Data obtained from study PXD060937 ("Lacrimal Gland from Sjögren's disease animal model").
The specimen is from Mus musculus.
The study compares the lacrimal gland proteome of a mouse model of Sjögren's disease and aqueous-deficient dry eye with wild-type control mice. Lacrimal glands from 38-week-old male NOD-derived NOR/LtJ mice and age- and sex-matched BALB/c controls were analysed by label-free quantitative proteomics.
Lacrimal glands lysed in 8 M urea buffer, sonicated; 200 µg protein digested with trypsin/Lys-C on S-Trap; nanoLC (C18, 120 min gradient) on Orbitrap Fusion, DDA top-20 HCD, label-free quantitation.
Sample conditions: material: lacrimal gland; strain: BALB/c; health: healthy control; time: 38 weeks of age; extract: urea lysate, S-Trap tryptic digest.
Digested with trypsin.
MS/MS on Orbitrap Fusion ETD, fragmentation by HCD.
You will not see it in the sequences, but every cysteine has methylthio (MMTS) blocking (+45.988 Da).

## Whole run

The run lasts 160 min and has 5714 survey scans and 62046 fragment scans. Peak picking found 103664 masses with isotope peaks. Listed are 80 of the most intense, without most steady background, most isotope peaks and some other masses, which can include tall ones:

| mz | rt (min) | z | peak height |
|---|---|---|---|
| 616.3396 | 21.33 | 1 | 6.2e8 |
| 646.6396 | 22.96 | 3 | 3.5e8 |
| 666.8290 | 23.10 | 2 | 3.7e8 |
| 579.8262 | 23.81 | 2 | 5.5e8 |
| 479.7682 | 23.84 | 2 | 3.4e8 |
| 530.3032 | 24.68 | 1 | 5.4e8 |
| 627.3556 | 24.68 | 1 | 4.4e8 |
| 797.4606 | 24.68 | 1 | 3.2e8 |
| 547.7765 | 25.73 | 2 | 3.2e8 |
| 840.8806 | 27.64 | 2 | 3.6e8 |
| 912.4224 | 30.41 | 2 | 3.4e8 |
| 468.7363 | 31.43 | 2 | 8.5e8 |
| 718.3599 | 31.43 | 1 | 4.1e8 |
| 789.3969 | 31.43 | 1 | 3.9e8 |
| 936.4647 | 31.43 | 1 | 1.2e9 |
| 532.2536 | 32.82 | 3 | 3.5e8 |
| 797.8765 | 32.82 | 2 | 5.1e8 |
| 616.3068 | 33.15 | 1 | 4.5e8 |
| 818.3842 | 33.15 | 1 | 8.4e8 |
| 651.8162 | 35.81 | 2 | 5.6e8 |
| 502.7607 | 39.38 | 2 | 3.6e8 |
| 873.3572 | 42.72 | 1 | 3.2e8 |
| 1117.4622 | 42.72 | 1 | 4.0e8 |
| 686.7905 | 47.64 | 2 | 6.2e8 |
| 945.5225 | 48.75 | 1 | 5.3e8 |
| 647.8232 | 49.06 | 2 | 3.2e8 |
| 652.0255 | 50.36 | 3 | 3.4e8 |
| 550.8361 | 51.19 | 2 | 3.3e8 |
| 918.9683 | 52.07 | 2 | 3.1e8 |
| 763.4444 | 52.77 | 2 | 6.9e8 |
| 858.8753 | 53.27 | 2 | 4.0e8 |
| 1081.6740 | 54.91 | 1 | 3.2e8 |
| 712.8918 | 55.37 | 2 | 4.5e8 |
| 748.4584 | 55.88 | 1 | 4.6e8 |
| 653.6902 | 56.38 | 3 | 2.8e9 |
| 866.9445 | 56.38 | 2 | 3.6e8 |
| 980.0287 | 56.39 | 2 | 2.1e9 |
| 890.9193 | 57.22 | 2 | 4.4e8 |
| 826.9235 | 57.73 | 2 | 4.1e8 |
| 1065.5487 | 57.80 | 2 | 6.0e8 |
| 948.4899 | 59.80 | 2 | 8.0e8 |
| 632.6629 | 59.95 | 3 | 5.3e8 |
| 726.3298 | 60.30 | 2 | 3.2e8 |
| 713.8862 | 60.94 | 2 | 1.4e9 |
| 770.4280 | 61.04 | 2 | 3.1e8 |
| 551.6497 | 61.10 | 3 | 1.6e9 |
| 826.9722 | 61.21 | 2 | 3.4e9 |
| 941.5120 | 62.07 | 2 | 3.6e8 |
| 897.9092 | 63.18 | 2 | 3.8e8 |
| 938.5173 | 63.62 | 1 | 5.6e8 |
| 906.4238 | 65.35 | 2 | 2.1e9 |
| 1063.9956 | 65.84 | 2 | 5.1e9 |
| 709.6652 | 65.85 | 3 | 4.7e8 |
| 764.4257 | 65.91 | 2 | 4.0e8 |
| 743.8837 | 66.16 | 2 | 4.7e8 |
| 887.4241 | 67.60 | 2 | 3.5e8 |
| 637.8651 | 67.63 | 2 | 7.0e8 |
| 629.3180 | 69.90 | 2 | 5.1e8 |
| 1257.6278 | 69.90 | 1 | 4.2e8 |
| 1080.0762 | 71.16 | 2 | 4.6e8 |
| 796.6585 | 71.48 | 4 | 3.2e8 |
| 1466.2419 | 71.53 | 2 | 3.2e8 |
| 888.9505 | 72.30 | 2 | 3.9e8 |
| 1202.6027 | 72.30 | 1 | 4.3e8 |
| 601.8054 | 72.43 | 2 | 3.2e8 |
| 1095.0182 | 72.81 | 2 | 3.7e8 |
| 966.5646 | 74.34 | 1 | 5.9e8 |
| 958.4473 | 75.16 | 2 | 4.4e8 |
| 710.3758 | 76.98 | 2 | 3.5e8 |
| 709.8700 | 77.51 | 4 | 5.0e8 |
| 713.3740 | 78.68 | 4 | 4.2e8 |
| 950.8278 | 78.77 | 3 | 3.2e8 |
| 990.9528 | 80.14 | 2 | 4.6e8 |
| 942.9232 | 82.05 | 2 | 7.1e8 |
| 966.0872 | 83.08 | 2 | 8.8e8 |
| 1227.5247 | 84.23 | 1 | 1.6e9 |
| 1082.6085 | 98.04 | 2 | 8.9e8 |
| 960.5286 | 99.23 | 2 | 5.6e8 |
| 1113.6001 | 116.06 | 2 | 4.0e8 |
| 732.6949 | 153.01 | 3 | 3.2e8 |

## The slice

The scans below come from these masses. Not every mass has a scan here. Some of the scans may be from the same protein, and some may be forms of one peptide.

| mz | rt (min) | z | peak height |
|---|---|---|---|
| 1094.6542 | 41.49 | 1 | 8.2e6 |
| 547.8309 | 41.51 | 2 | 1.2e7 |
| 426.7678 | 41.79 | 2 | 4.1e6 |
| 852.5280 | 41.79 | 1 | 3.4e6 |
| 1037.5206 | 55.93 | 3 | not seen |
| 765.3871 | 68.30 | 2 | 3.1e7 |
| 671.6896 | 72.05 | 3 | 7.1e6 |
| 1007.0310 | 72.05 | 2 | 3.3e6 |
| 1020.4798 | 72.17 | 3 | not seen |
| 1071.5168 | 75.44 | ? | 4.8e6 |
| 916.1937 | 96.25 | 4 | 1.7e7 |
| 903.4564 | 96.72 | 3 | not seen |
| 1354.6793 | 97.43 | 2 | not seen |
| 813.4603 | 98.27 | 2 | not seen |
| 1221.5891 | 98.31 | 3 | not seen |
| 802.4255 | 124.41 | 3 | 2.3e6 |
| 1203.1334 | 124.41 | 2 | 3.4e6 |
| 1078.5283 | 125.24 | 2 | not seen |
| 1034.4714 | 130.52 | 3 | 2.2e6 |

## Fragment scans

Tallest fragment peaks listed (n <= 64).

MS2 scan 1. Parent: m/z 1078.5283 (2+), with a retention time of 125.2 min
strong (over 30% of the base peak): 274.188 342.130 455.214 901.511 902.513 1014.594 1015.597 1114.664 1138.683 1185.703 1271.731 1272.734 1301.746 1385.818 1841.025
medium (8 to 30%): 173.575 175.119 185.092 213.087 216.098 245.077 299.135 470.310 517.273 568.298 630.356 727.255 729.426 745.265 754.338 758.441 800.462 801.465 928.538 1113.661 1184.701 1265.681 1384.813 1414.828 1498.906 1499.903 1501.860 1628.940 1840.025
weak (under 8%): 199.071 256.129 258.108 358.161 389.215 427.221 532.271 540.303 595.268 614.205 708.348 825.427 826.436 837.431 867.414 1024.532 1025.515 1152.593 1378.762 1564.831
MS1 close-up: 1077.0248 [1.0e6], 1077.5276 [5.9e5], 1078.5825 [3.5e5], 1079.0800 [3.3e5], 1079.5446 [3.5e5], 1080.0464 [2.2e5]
What it could be: none found

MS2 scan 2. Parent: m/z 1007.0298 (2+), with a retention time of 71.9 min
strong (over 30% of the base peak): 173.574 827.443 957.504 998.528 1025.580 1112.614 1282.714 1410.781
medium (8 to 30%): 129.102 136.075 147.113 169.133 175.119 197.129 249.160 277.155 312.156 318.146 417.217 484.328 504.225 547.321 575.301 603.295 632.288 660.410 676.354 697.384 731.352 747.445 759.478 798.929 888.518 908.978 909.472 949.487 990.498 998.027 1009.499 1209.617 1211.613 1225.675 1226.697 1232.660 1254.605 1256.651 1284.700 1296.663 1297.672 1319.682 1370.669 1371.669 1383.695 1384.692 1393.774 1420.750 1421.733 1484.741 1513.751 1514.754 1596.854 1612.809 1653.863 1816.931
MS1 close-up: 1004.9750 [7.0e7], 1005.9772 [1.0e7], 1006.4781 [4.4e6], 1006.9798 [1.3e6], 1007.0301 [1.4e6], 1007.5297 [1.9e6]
What it could be:
1. VPYGWQGLSHEVIASTLR 0.99
Protein: Alpha-N-acetylgalactosaminide alpha-2,6-sialyltransferase 2 (St6galnac2, P70277)
Annotated peaks: 136.075 imm(Y) | 169.133 a2 | 175.119 y1 | 197.129 b2 | 318.146 int(PYG) | 417.217 b4 | 504.225 int(PYGW) | 547.321 y5 | 575.301 a5 | 603.295 b5 | 632.288 int(PYGWQ) | 660.410 y6 | 697.384 y13-NH3^2+ | 731.352 b6 | 759.478 y7 | 798.929 y14^2+ | 827.443 y15^2+ | 888.518 y8 | 908.978 y16^2+ | 909.472 y16^2+ iso1 | 957.504 y17^2+ | 998.027 precursor-H2O^2+ | 998.528 precursor-NH3^2+ | 1025.580 y9 | 1112.614 y10 | 1225.675 y11 | 1254.605 b11 | 1282.714 y12 | 1410.781 y13 | 1596.854 y14 | 1653.863 y15 | 1816.931 y16

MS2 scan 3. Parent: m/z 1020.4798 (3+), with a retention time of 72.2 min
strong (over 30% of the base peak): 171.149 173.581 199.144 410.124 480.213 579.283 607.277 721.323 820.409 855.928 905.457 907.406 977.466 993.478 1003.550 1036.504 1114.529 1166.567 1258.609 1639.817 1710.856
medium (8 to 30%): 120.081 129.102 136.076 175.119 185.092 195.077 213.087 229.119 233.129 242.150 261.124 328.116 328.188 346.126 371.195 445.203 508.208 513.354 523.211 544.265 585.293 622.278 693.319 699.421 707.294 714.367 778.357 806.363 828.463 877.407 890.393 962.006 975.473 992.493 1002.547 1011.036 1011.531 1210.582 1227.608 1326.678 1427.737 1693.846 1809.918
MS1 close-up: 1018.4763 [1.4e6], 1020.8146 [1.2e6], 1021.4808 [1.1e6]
What it could be:
1. VVETDPSPYCIVAPDTVIHCEGEPIKR 0.99
Protein: Transitional endoplasmic reticulum ATPase (Vcp, Q01853)
Annotated peaks: 136.076 imm(Y) | 171.149 a2 | 175.119 y1 | 185.092 int(PS) | 199.144 b2 | 213.087 int(DP) | 229.119 int(VE) | 233.129 int(PY-CO) | 261.124 int(PY) | 328.116 int(ETD-H2O) | 328.188 b3 | 346.126 int(ETD) | 410.124 int(PYC) | 513.354 y4 | 523.211 int(PYCI) | 544.265 b5 | 622.278 int(PYCIV) | 693.319 int(PYCIVA) | 699.421 y6 | 707.294 int(PSPYCI) | 714.367 y12^2+ | 820.409 y14^2+ | 828.463 y7 | 855.928 y15^2+ | 905.457 y16^2+ | 962.006 y17^2+ | 977.466 y8 | 1036.504 y18^2+ | 1114.529 y9 | 1166.567 y20^2+ | 1210.582 y10-NH3 | 1227.608 y10 | 1258.609 y22^2+ | 1326.678 y11 | 1427.737 y12 | 1639.817 y14 | 1693.846 y15-NH3 | 1710.856 y15 | 1809.918 y16

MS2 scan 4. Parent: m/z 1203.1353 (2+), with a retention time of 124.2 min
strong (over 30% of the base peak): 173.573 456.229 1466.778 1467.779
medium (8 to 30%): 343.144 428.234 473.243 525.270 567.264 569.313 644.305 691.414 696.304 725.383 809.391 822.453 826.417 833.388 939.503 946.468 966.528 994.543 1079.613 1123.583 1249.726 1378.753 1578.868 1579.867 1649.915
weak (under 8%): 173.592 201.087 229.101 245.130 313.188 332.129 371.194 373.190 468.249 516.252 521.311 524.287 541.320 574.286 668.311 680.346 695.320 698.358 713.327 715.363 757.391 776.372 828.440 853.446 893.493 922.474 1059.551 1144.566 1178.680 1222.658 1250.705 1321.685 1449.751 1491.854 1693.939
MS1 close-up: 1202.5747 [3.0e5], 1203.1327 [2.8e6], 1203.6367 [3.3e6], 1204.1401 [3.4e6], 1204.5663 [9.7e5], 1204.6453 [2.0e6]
What it could be:
1. LEQPMNLIPFVETAMGLLNFK 0.99
Protein: Citramalyl-CoA lyase, mitochondrial (Clybl, Q8R4N0)
Annotated peaks: 343.144 int(PMN) | 371.194 b3 | 373.190 int(AMGL) | 456.229 int(PMNL) | 468.249 b4 | 473.243 int(PFVE) | 521.311 y4 | 569.313 int(PMNLI) | 574.286 int(PFVET) | 691.414 y6 | 695.320 b6-H2O | 696.304 b6-NH3 | 713.327 b6 | 725.383 y13-NH3^2+ | 809.391 b7-NH3 | 822.453 y7 | 826.417 b7 | 893.493 y8 | 922.474 b8-NH3 | 939.503 b8 | 994.543 y9 | 1123.583 y10 | 1222.658 y11 | 1449.751 y13-NH3 | 1466.778 y13 | 1467.779 y13 iso1 | 1579.867 y14

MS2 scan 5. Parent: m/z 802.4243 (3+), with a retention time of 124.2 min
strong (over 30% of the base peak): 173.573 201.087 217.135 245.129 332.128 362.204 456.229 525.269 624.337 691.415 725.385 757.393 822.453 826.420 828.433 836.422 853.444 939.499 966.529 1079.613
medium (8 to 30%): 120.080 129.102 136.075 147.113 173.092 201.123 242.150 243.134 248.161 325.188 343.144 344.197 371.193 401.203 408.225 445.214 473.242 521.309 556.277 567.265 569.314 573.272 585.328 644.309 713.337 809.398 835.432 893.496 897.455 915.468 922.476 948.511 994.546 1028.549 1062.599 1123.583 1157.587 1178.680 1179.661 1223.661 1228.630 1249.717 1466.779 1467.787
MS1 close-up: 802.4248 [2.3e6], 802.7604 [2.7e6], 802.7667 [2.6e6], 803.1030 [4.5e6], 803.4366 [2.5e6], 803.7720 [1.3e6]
The same neutral mass as scan 4, in a different charge state and at about the same time. Shared peaks include scan 4's b8, y4, y6, y7, y8, y9, y10 and y13.
What it could be:
1. LEQPMNLIPFVETAMGLLNFK 0.99
Protein: Citramalyl-CoA lyase, mitochondrial (Clybl, Q8R4N0)
Annotated peaks: 120.080 imm(F) | 129.102 y1-H2O | 147.113 y1 | 243.134 b2 | 343.144 int(PMN) | 344.197 int(PFV) | 371.193 b3 | 401.203 int(VETA) | 408.225 y3 | 456.229 int(PMNL) | 473.242 int(PFVE) | 521.309 y4 | 569.314 int(PMNLI) | 691.415 y6 | 713.337 b6 | 725.385 y13-NH3^2+ | 809.398 b7-NH3 | 822.453 y7 | 826.420 b7 | 893.496 y8 | 922.476 b8-NH3 | 939.499 b8 | 994.546 y9 | 1123.583 y10 | 1466.779 y13 | 1467.787 y13 iso1
Probable co-eluting peptide: AEMLQALASLEAVLLQTVYNTK (3+, m/z 802.77): 201.087 b2 | 248.161 y2 | 332.128 b3 | 362.204 y3 | 445.214 b4 | 525.269 y4 | 573.272 b5 | 624.337 y5 | 644.309 b6 | 757.393 b7 | 828.433 b8 | 853.444 y7 | 915.468 b9 | 966.529 y8 | 1028.549 b10 | 1079.613 y9 | 1157.587 b11 | 1178.680 y10 | 1228.630 b12 | 1249.717 y11

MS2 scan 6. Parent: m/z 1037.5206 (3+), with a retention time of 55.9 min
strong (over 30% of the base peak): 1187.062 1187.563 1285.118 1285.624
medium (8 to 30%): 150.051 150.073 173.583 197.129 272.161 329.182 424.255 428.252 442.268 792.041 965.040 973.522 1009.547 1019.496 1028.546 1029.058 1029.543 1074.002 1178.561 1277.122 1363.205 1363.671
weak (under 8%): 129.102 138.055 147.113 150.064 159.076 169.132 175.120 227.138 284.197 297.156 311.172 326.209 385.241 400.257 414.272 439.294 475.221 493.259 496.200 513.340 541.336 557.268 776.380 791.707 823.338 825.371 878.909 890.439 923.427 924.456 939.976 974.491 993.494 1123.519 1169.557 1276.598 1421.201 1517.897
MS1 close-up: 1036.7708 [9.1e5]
What it could be:
1. SAILGVPVPEGPDKGDRPHTYFGPETSASK at M+1 0.90
Protein: Alpha-N-acetylgalactosaminide alpha-2,6-sialyltransferase 2 (St6galnac2, P70277)
Annotated peaks: 129.102 y1-H2O | 147.113 y1 | 159.076 b2 | 272.161 b3 | 284.197 int(ILG) | 385.241 b4 | 414.272 a5 | 424.255 b5-H2O | 442.268 b5 | 493.259 y5 | 513.340 a6 | 541.336 b6 | 776.380 y8 | 1074.002 y20^2+ | 1169.557 y11-H2O | 1178.561 y22-NH3^2+ | 1187.062 y22^2+ | 1187.563 y11 | 1276.598 y24-NH3^2+ | 1285.118 y24^2+ | 1285.624 y24^2+ iso1

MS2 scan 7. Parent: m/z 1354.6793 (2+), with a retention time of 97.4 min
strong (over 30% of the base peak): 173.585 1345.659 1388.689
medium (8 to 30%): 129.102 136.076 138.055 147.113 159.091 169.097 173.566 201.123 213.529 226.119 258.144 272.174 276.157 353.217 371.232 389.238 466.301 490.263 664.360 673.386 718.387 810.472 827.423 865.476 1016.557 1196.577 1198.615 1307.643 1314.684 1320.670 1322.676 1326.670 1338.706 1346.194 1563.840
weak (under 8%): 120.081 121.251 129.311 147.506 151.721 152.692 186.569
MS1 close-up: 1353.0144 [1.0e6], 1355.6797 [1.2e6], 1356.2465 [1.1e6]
What it could be:
1. GIISILDEECLRPGEATDLTFLEK 0.90
Protein: Unconventional myosin-Ic (Myo1c, Q9WTI7)
Annotated peaks: 120.081 imm(F) | 129.102 y1-H2O | 147.113 y1 | 258.144 y2-H2O | 276.157 y2 | 353.217 b4-H2O | 371.232 b4 | 389.238 y3 | 466.301 b5-H2O | 865.476 y7 | 1320.670 y12 | 1345.659 precursor-H2O^2+ | 1388.689 b12

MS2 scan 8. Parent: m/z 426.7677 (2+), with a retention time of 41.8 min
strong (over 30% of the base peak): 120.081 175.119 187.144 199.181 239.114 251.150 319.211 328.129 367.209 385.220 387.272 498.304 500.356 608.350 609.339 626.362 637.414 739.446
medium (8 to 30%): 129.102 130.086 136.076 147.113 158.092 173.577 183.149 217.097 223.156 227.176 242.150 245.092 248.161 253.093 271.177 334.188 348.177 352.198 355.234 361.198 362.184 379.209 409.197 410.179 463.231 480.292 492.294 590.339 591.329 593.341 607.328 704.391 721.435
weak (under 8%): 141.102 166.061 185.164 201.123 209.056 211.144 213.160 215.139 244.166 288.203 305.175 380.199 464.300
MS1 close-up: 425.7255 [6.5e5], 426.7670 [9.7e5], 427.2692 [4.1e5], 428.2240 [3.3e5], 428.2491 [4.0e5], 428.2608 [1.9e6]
What it could be:
1. ILQIHTK 0.99
Protein: Transitional endoplasmic reticulum ATPase (Vcp, Q01853)
Annotated peaks: 129.102 y1-H2O | 130.086 y1-NH3 | 147.113 y1 | 199.181 a2 | 227.176 b2 | 248.161 y2 | 305.175 y5-NH3^2+ | 334.188 int(IHT-H2O) | 352.198 int(IHT) | 355.234 b3 | 367.209 y3-H2O | 379.209 int(QIH) | 385.220 y3 | 480.292 y4-H2O | 492.294 int(LQIH) | 498.304 y4 | 608.350 y5-H2O | 609.339 y5-NH3 | 626.362 y5 | 721.435 y6-H2O | 739.446 y6

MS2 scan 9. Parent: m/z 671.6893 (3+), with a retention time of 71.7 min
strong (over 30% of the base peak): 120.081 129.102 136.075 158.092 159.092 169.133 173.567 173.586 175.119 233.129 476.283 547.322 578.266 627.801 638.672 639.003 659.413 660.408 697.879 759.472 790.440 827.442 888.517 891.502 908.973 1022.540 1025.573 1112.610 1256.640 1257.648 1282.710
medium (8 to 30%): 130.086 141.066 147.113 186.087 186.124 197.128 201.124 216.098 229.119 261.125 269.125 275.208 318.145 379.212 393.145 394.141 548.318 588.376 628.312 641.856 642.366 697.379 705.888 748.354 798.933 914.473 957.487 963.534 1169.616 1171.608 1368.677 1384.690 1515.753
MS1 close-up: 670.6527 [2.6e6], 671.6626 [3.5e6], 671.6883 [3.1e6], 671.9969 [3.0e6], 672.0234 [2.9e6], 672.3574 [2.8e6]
The same neutral mass as scan 2, at another charge and at about the same time. Shared peaks include that scan's y8, y9, y10, y12, y14^2+, y15^2+, y16^2+ and y17^2+.
What it could be:
1. VPYGWQGLSHEVIASTLR 0.99
Protein: Alpha-N-acetylgalactosaminide alpha-2,6-sialyltransferase 2 (St6galnac2, P70277)
Annotated peaks: 136.075 imm(Y) | 158.092 y1-NH3 | 159.092 imm(W) | 169.133 a2 | 175.119 y1 | 186.087 int(QG) | 186.124 y3-H2O^2+ | 197.128 b2 | 201.124 int(LS) | 229.119 int(EV) | 233.129 int(PY-CO) | 261.125 int(PY) | 318.145 int(PYG) | 476.283 y4 | 547.322 y5 | 627.801 b11^2+ | 641.856 y12^2+ | 660.408 y6 | 697.379 y13-NH3^2+ | 697.879 y13-NH3^2+ iso1 | 705.888 y13^2+ | 759.472 y7 | 798.933 y14^2+ | 827.442 y15^2+ | 888.517 y8 | 908.973 y16^2+ | 957.487 y17^2+ | 1025.573 y9 | 1112.610 y10 | 1282.710 y12

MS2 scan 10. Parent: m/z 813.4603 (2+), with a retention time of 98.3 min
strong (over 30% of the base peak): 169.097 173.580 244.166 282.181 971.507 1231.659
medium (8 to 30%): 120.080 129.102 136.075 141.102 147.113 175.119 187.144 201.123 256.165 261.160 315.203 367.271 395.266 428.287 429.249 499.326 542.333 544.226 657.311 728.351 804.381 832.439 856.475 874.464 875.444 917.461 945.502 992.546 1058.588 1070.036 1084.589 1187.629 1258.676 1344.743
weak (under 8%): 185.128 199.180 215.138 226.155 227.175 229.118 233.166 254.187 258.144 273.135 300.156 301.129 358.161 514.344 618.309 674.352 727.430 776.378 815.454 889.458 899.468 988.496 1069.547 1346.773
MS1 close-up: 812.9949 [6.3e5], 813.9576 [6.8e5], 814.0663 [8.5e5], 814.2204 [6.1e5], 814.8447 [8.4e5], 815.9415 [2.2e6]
What it could be:
1. PAIIFIDELDAIAPK 0.99
Protein: Transitional endoplasmic reticulum ATPase (Vcp, Q01853)
Annotated peaks: 120.080 imm(F) | 129.102 y1-H2O | 141.102 a2 | 147.113 y1 | 169.097 b2 | 185.128 int(AI) | 199.180 int(II-CO) | 201.123 int(ID-CO) | 226.155 y2-H2O | 227.175 int(II) | 229.118 int(ID) | 233.166 int(IF-CO) | 244.166 y2 | 254.187 a3 | 256.165 int(AIA) | 261.160 int(IF) | 282.181 b3 | 300.156 int(LDA) | 315.203 y3 | 358.161 int(IDE) | 367.271 a4 | 395.266 b4 | 428.287 y4 | 499.326 y5 | 542.333 b5 | 727.430 y7 | 856.475 y8 | 971.507 y9 | 1084.589 y10 | 1231.659 y11 | 1344.743 y12

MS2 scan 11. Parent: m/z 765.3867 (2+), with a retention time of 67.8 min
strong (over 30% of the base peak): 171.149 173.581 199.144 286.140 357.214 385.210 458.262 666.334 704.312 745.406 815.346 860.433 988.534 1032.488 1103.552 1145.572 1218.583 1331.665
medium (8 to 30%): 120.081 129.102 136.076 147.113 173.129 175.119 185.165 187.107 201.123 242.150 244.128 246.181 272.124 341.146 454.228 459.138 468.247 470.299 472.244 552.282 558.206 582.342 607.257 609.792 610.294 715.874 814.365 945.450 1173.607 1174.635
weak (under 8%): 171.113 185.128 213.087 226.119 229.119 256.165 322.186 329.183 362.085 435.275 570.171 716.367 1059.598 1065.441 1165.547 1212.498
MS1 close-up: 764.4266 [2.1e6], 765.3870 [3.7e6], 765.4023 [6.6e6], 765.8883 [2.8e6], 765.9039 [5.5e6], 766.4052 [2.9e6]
What it could be:
1. LGDVISIQPCPDVK 0.99
Protein: Transitional endoplasmic reticulum ATPase (Vcp, Q01853)
Annotated peaks: 129.102 y1-H2O | 147.113 y1 | 171.113 b2 | 246.181 y2 | 272.124 int(GDV) | 286.140 b3 | 329.183 int(SIQ) | 357.214 a4 | 362.085 int(CPD) | 385.210 b4 | 458.262 y4 | 459.138 int(PCPD) | 558.206 int(PCPDV) | 607.257 y5 | 704.312 y6 | 814.365 y7-H2O | 815.346 y7-NH3 | 945.450 y8 | 1032.488 y9 | 1145.572 y10
Probable co-eluting peptide: VVLDDKDYFLFR (2+, m/z 765.40): 175.119 y1 | 199.144 b2 | 322.186 y2 | 435.275 y3 | 582.342 y4 | 745.406 y5 | 860.433 y6 | 1103.552 y8 | 1218.583 y9 | 1331.665 y10

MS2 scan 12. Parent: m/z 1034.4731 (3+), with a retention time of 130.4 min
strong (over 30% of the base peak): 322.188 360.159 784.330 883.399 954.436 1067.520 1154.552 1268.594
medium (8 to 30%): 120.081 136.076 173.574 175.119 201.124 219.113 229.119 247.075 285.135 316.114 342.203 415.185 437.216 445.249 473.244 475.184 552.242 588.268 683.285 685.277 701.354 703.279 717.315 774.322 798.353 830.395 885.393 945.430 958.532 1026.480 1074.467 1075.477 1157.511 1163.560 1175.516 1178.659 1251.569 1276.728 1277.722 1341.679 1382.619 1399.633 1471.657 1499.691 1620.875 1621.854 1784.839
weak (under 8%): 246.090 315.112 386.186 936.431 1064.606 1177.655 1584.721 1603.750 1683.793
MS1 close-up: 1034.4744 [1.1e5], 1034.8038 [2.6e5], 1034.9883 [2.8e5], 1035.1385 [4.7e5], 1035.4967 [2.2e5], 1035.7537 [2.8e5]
What it could be:
1. MDLIDLEDETIDAEVMNSLAVTMDDFR 0.99
Protein: Transitional endoplasmic reticulum ATPase (Vcp, Q01853)
Annotated peaks: 120.081 imm(F) | 175.119 y1 | 201.124 int(SL) | 219.113 y3^2+ | 229.119 int(DL) | 246.090 int(MN) | 247.075 b2 | 316.114 int(DAE) | 322.188 y2 | 342.203 int(DLI) | 360.159 b3 | 415.185 int(DAEV) | 437.216 y3 | 445.249 a4 | 473.244 b4 | 552.242 y4 | 588.268 b5 | 683.285 y5 | 701.354 b6 | 784.330 y6 | 830.395 b7 | 883.399 y7 | 936.431 y8-H2O | 945.430 b8 | 954.436 y8 | 1067.520 y9 | 1074.467 b9 | 1075.477 b9 iso1 | 1154.552 y10 | 1157.511 b10-H2O | 1175.516 b10 | 1251.569 y11-NH3 | 1268.594 y11 | 1382.619 y12-NH3 | 1399.633 y12

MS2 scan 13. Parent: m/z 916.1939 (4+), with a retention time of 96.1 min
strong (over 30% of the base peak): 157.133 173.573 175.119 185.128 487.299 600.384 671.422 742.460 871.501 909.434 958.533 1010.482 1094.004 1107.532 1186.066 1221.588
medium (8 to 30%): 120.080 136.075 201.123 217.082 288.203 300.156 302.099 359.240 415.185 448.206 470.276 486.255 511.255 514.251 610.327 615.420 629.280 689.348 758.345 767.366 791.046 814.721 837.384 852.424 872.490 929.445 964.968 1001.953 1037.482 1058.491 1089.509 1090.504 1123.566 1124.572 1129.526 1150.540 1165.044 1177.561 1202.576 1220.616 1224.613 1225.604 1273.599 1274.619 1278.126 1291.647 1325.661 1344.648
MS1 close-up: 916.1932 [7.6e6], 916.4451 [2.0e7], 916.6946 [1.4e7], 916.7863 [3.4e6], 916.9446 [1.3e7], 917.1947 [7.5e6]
What it could be:
1. LADDVDLEQVANETHGHVGADLAALCSEAALQAIR 0.99
Protein: Transitional endoplasmic reticulum ATPase (Vcp, Q01853)
Annotated peaks: 157.133 a2 | 175.119 y1 | 185.128 b2 | 217.082 int(SE) | 288.203 y2 | 300.156 b3 | 302.099 int(ADD) | 359.240 y3 | 415.185 b4 | 470.276 y4-NH3 | 486.255 a5 | 487.299 y4 | 514.251 b5 | 600.384 y5 | 629.280 b6 | 671.422 y6 | 742.460 y7 | 767.366 b22^3+ | 791.046 b23^3+ | 814.721 b24^3+ | 852.424 b25^3+ | 871.501 y8 | 958.533 y9 | 1090.504 y10-NH3 | 1094.004 b21^2+ | 1107.532 y10 | 1150.540 b22^2+ | 1177.561 b23-NH3^2+ | 1186.066 b23^2+ | 1220.616 y11 | 1221.588 b24^2+ | 1274.619 y12-NH3 | 1278.126 b25^2+ | 1291.647 y12

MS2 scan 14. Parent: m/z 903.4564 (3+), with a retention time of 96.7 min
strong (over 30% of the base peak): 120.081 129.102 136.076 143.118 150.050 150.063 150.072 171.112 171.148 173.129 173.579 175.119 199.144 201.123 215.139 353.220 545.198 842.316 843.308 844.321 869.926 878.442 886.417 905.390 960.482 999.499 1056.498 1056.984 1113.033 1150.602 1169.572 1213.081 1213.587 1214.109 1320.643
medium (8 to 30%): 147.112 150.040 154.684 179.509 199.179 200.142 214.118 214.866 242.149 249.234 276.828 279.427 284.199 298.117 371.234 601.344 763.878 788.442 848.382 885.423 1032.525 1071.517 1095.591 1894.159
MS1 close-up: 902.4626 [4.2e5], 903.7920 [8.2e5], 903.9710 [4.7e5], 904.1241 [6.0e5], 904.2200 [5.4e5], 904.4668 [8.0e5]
The same neutral mass as scan 7, in a different charge state. Recurring here: scan 7's b4, y1 and y12.
What it could be:
1. GIISILDEECLRPGEATDLTFLEK 0.90
Protein: Unconventional myosin-Ic (Myo1c, Q9WTI7)
Annotated peaks: 120.081 imm(F) | 129.102 y1-H2O | 143.118 a2 | 147.112 y1 | 171.112 b2 | 284.199 b3 | 353.220 b4-H2O | 371.234 b4 | 869.926 y15^2+ | 1056.498 y18^2+ | 1113.033 y19^2+ | 1169.572 y20^2+ | 1213.081 y21^2+ | 1213.587 y21^2+ iso1 | 1320.643 y12

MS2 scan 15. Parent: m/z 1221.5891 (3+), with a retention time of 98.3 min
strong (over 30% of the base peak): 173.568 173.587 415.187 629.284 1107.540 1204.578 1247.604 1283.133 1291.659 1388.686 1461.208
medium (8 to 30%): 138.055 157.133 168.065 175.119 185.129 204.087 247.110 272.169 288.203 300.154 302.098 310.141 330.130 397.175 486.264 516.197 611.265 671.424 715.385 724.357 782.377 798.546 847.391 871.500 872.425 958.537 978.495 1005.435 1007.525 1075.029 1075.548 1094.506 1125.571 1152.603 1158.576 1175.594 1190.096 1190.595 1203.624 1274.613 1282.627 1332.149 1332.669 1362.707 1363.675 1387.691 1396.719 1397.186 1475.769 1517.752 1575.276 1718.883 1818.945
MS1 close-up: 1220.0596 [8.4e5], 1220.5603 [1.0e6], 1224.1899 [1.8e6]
Compared with scan 13, the neutral mass is about 1.00 Da heavier. Recurring here: that scan's b6, y1, y2, y6, y8, y9, y10 and y12. Moved by the same mass, divided by the ion's charge: scan 13's b21^2+ to 1094.506.
What it could be:
1. LADDVDLEQVAN(+0.98)ETHGHVGADLAALCSEAALQAIR 0.85
2. anything else 0.15
Protein: Transitional endoplasmic reticulum ATPase (Vcp, Q01853)
Annotated peaks: 157.133 a2 | 175.119 y1 | 185.129 b2 | 288.203 y2 | 300.154 b3 | 302.098 int(ADD) | 330.130 int(DDV) | 397.175 b4-H2O | 415.187 b4 | 611.265 b6-H2O | 629.284 b6 | 671.424 y6 | 724.357 b7-H2O | 871.500 y8 | 958.537 y9 | 1075.029 y21^2+ | 1094.506 b21^2+ | 1107.540 y10 | 1125.571 y22^2+ | 1190.096 y23^2+ | 1190.595 y23^2+ iso1 | 1247.604 y24^2+ | 1274.613 y12-NH3 | 1283.133 y25^2+ | 1291.659 y12 | 1332.669 y26^2+ | 1362.707 y13 | 1387.691 y27-H2O^2+ | 1461.208 y28^2+ | 1475.769 y14 | 1517.752 y29^2+ | 1575.276 y30^2+ | 1718.883 y17

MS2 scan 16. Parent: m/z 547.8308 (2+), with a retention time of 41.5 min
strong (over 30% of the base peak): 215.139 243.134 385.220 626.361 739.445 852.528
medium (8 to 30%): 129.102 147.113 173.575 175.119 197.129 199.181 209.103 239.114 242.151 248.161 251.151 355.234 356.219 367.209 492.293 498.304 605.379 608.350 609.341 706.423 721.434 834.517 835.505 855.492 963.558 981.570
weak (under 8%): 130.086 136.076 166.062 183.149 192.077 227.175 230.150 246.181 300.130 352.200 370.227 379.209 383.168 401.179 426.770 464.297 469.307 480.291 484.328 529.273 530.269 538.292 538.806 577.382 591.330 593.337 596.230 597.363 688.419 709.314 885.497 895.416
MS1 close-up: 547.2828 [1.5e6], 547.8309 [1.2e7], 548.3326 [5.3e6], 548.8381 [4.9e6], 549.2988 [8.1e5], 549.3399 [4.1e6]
Relative to scan 8, the neutral mass is about 242.13 Da heavier. Recurring here: that scan's y1, y2, y3, y4, y5 and y6. Moved by the same mass: that scan's b2 to 469.307 (b4 here), b3 to 597.363 (b5 here).
What it could be:
1. LEILQIHTK 0.99
Protein: Transitional endoplasmic reticulum ATPase (Vcp, Q01853)
Annotated peaks: 129.102 y1-H2O | 130.086 y1-NH3 | 147.113 y1 | 199.181 int(IL-CO) | 215.139 a2 | 227.175 int(IL) | 230.150 y2-H2O | 239.114 int(HT) | 242.151 int(LQ) | 243.134 b2 | 248.161 y2 | 251.151 int(IH) | 352.200 int(IHT) | 355.234 int(ILQ) | 356.219 b3 | 367.209 y3-H2O | 370.227 y6^2+ | 379.209 int(QIH) | 385.220 y3 | 426.770 y7^2+ | 469.307 b4 | 480.291 y4-H2O | 492.293 int(LQIH) | 498.304 y4 | 597.363 b5 | 608.350 y5-H2O | 609.341 y5-NH3 | 626.361 y5 | 721.434 y6-H2O | 739.445 y6 | 834.517 y7-H2O | 835.505 y7-NH3 | 852.528 y7 | 963.558 y8-H2O | 981.570 y8

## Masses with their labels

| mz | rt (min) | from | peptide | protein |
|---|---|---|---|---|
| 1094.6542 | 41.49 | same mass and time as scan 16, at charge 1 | LEILQIHTK | Vcp |
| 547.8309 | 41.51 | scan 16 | LEILQIHTK | Vcp |
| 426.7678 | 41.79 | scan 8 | ILQIHTK | Vcp |
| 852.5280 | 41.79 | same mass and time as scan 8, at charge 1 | ILQIHTK | Vcp |
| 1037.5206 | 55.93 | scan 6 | SAILGVPVPEGPDKGDRPHTYFGPETSASK at M+1 | St6galnac2 |
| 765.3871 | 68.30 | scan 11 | LGDVISIQPCPDVK | Vcp |
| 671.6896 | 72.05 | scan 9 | VPYGWQGLSHEVIASTLR | St6galnac2 |
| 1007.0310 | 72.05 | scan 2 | VPYGWQGLSHEVIASTLR | St6galnac2 |
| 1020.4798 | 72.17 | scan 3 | VVETDPSPYCIVAPDTVIHCEGEPIKR | Vcp |
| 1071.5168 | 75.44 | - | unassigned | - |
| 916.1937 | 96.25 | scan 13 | LADDVDLEQVANETHGHVGADLAALCSEAALQAIR | Vcp |
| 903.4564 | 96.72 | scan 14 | GIISILDEECLRPGEATDLTFLEK | Myo1c |
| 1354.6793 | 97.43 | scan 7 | GIISILDEECLRPGEATDLTFLEK | Myo1c |
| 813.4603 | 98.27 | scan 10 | PAIIFIDELDAIAPK | Vcp |
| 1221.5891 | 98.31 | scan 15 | LADDVDLEQVAN(+0.98)ETHGHVGADLAALCSEAALQAIR | Vcp |
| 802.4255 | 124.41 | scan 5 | LEQPMNLIPFVETAMGLLNFK | Clybl |
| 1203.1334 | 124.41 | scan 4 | LEQPMNLIPFVETAMGLLNFK | Clybl |
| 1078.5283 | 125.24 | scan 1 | unassigned | - |
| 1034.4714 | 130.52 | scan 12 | MDLIDLEDETIDAEVMNSLAVTMDDFR | Vcp |

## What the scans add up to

- Scans 2, 6 and 9: 2 peptides of Alpha-N-acetylgalactosaminide alpha-2,6-sialyltransferase 2 (St6galnac2, P70277). These scans cover residues 109-126 and 241-270 of its 373 residues.
- Scans 3, 8, 10, 11, 12, 13, 15 and 16: 7 peptides of Transitional endoplasmic reticulum ATPase (Vcp, Q01853). These scans cover residues 96-109, 165-191, 298-312, 378-386, 390-424 and 427-453 of its 806 residues.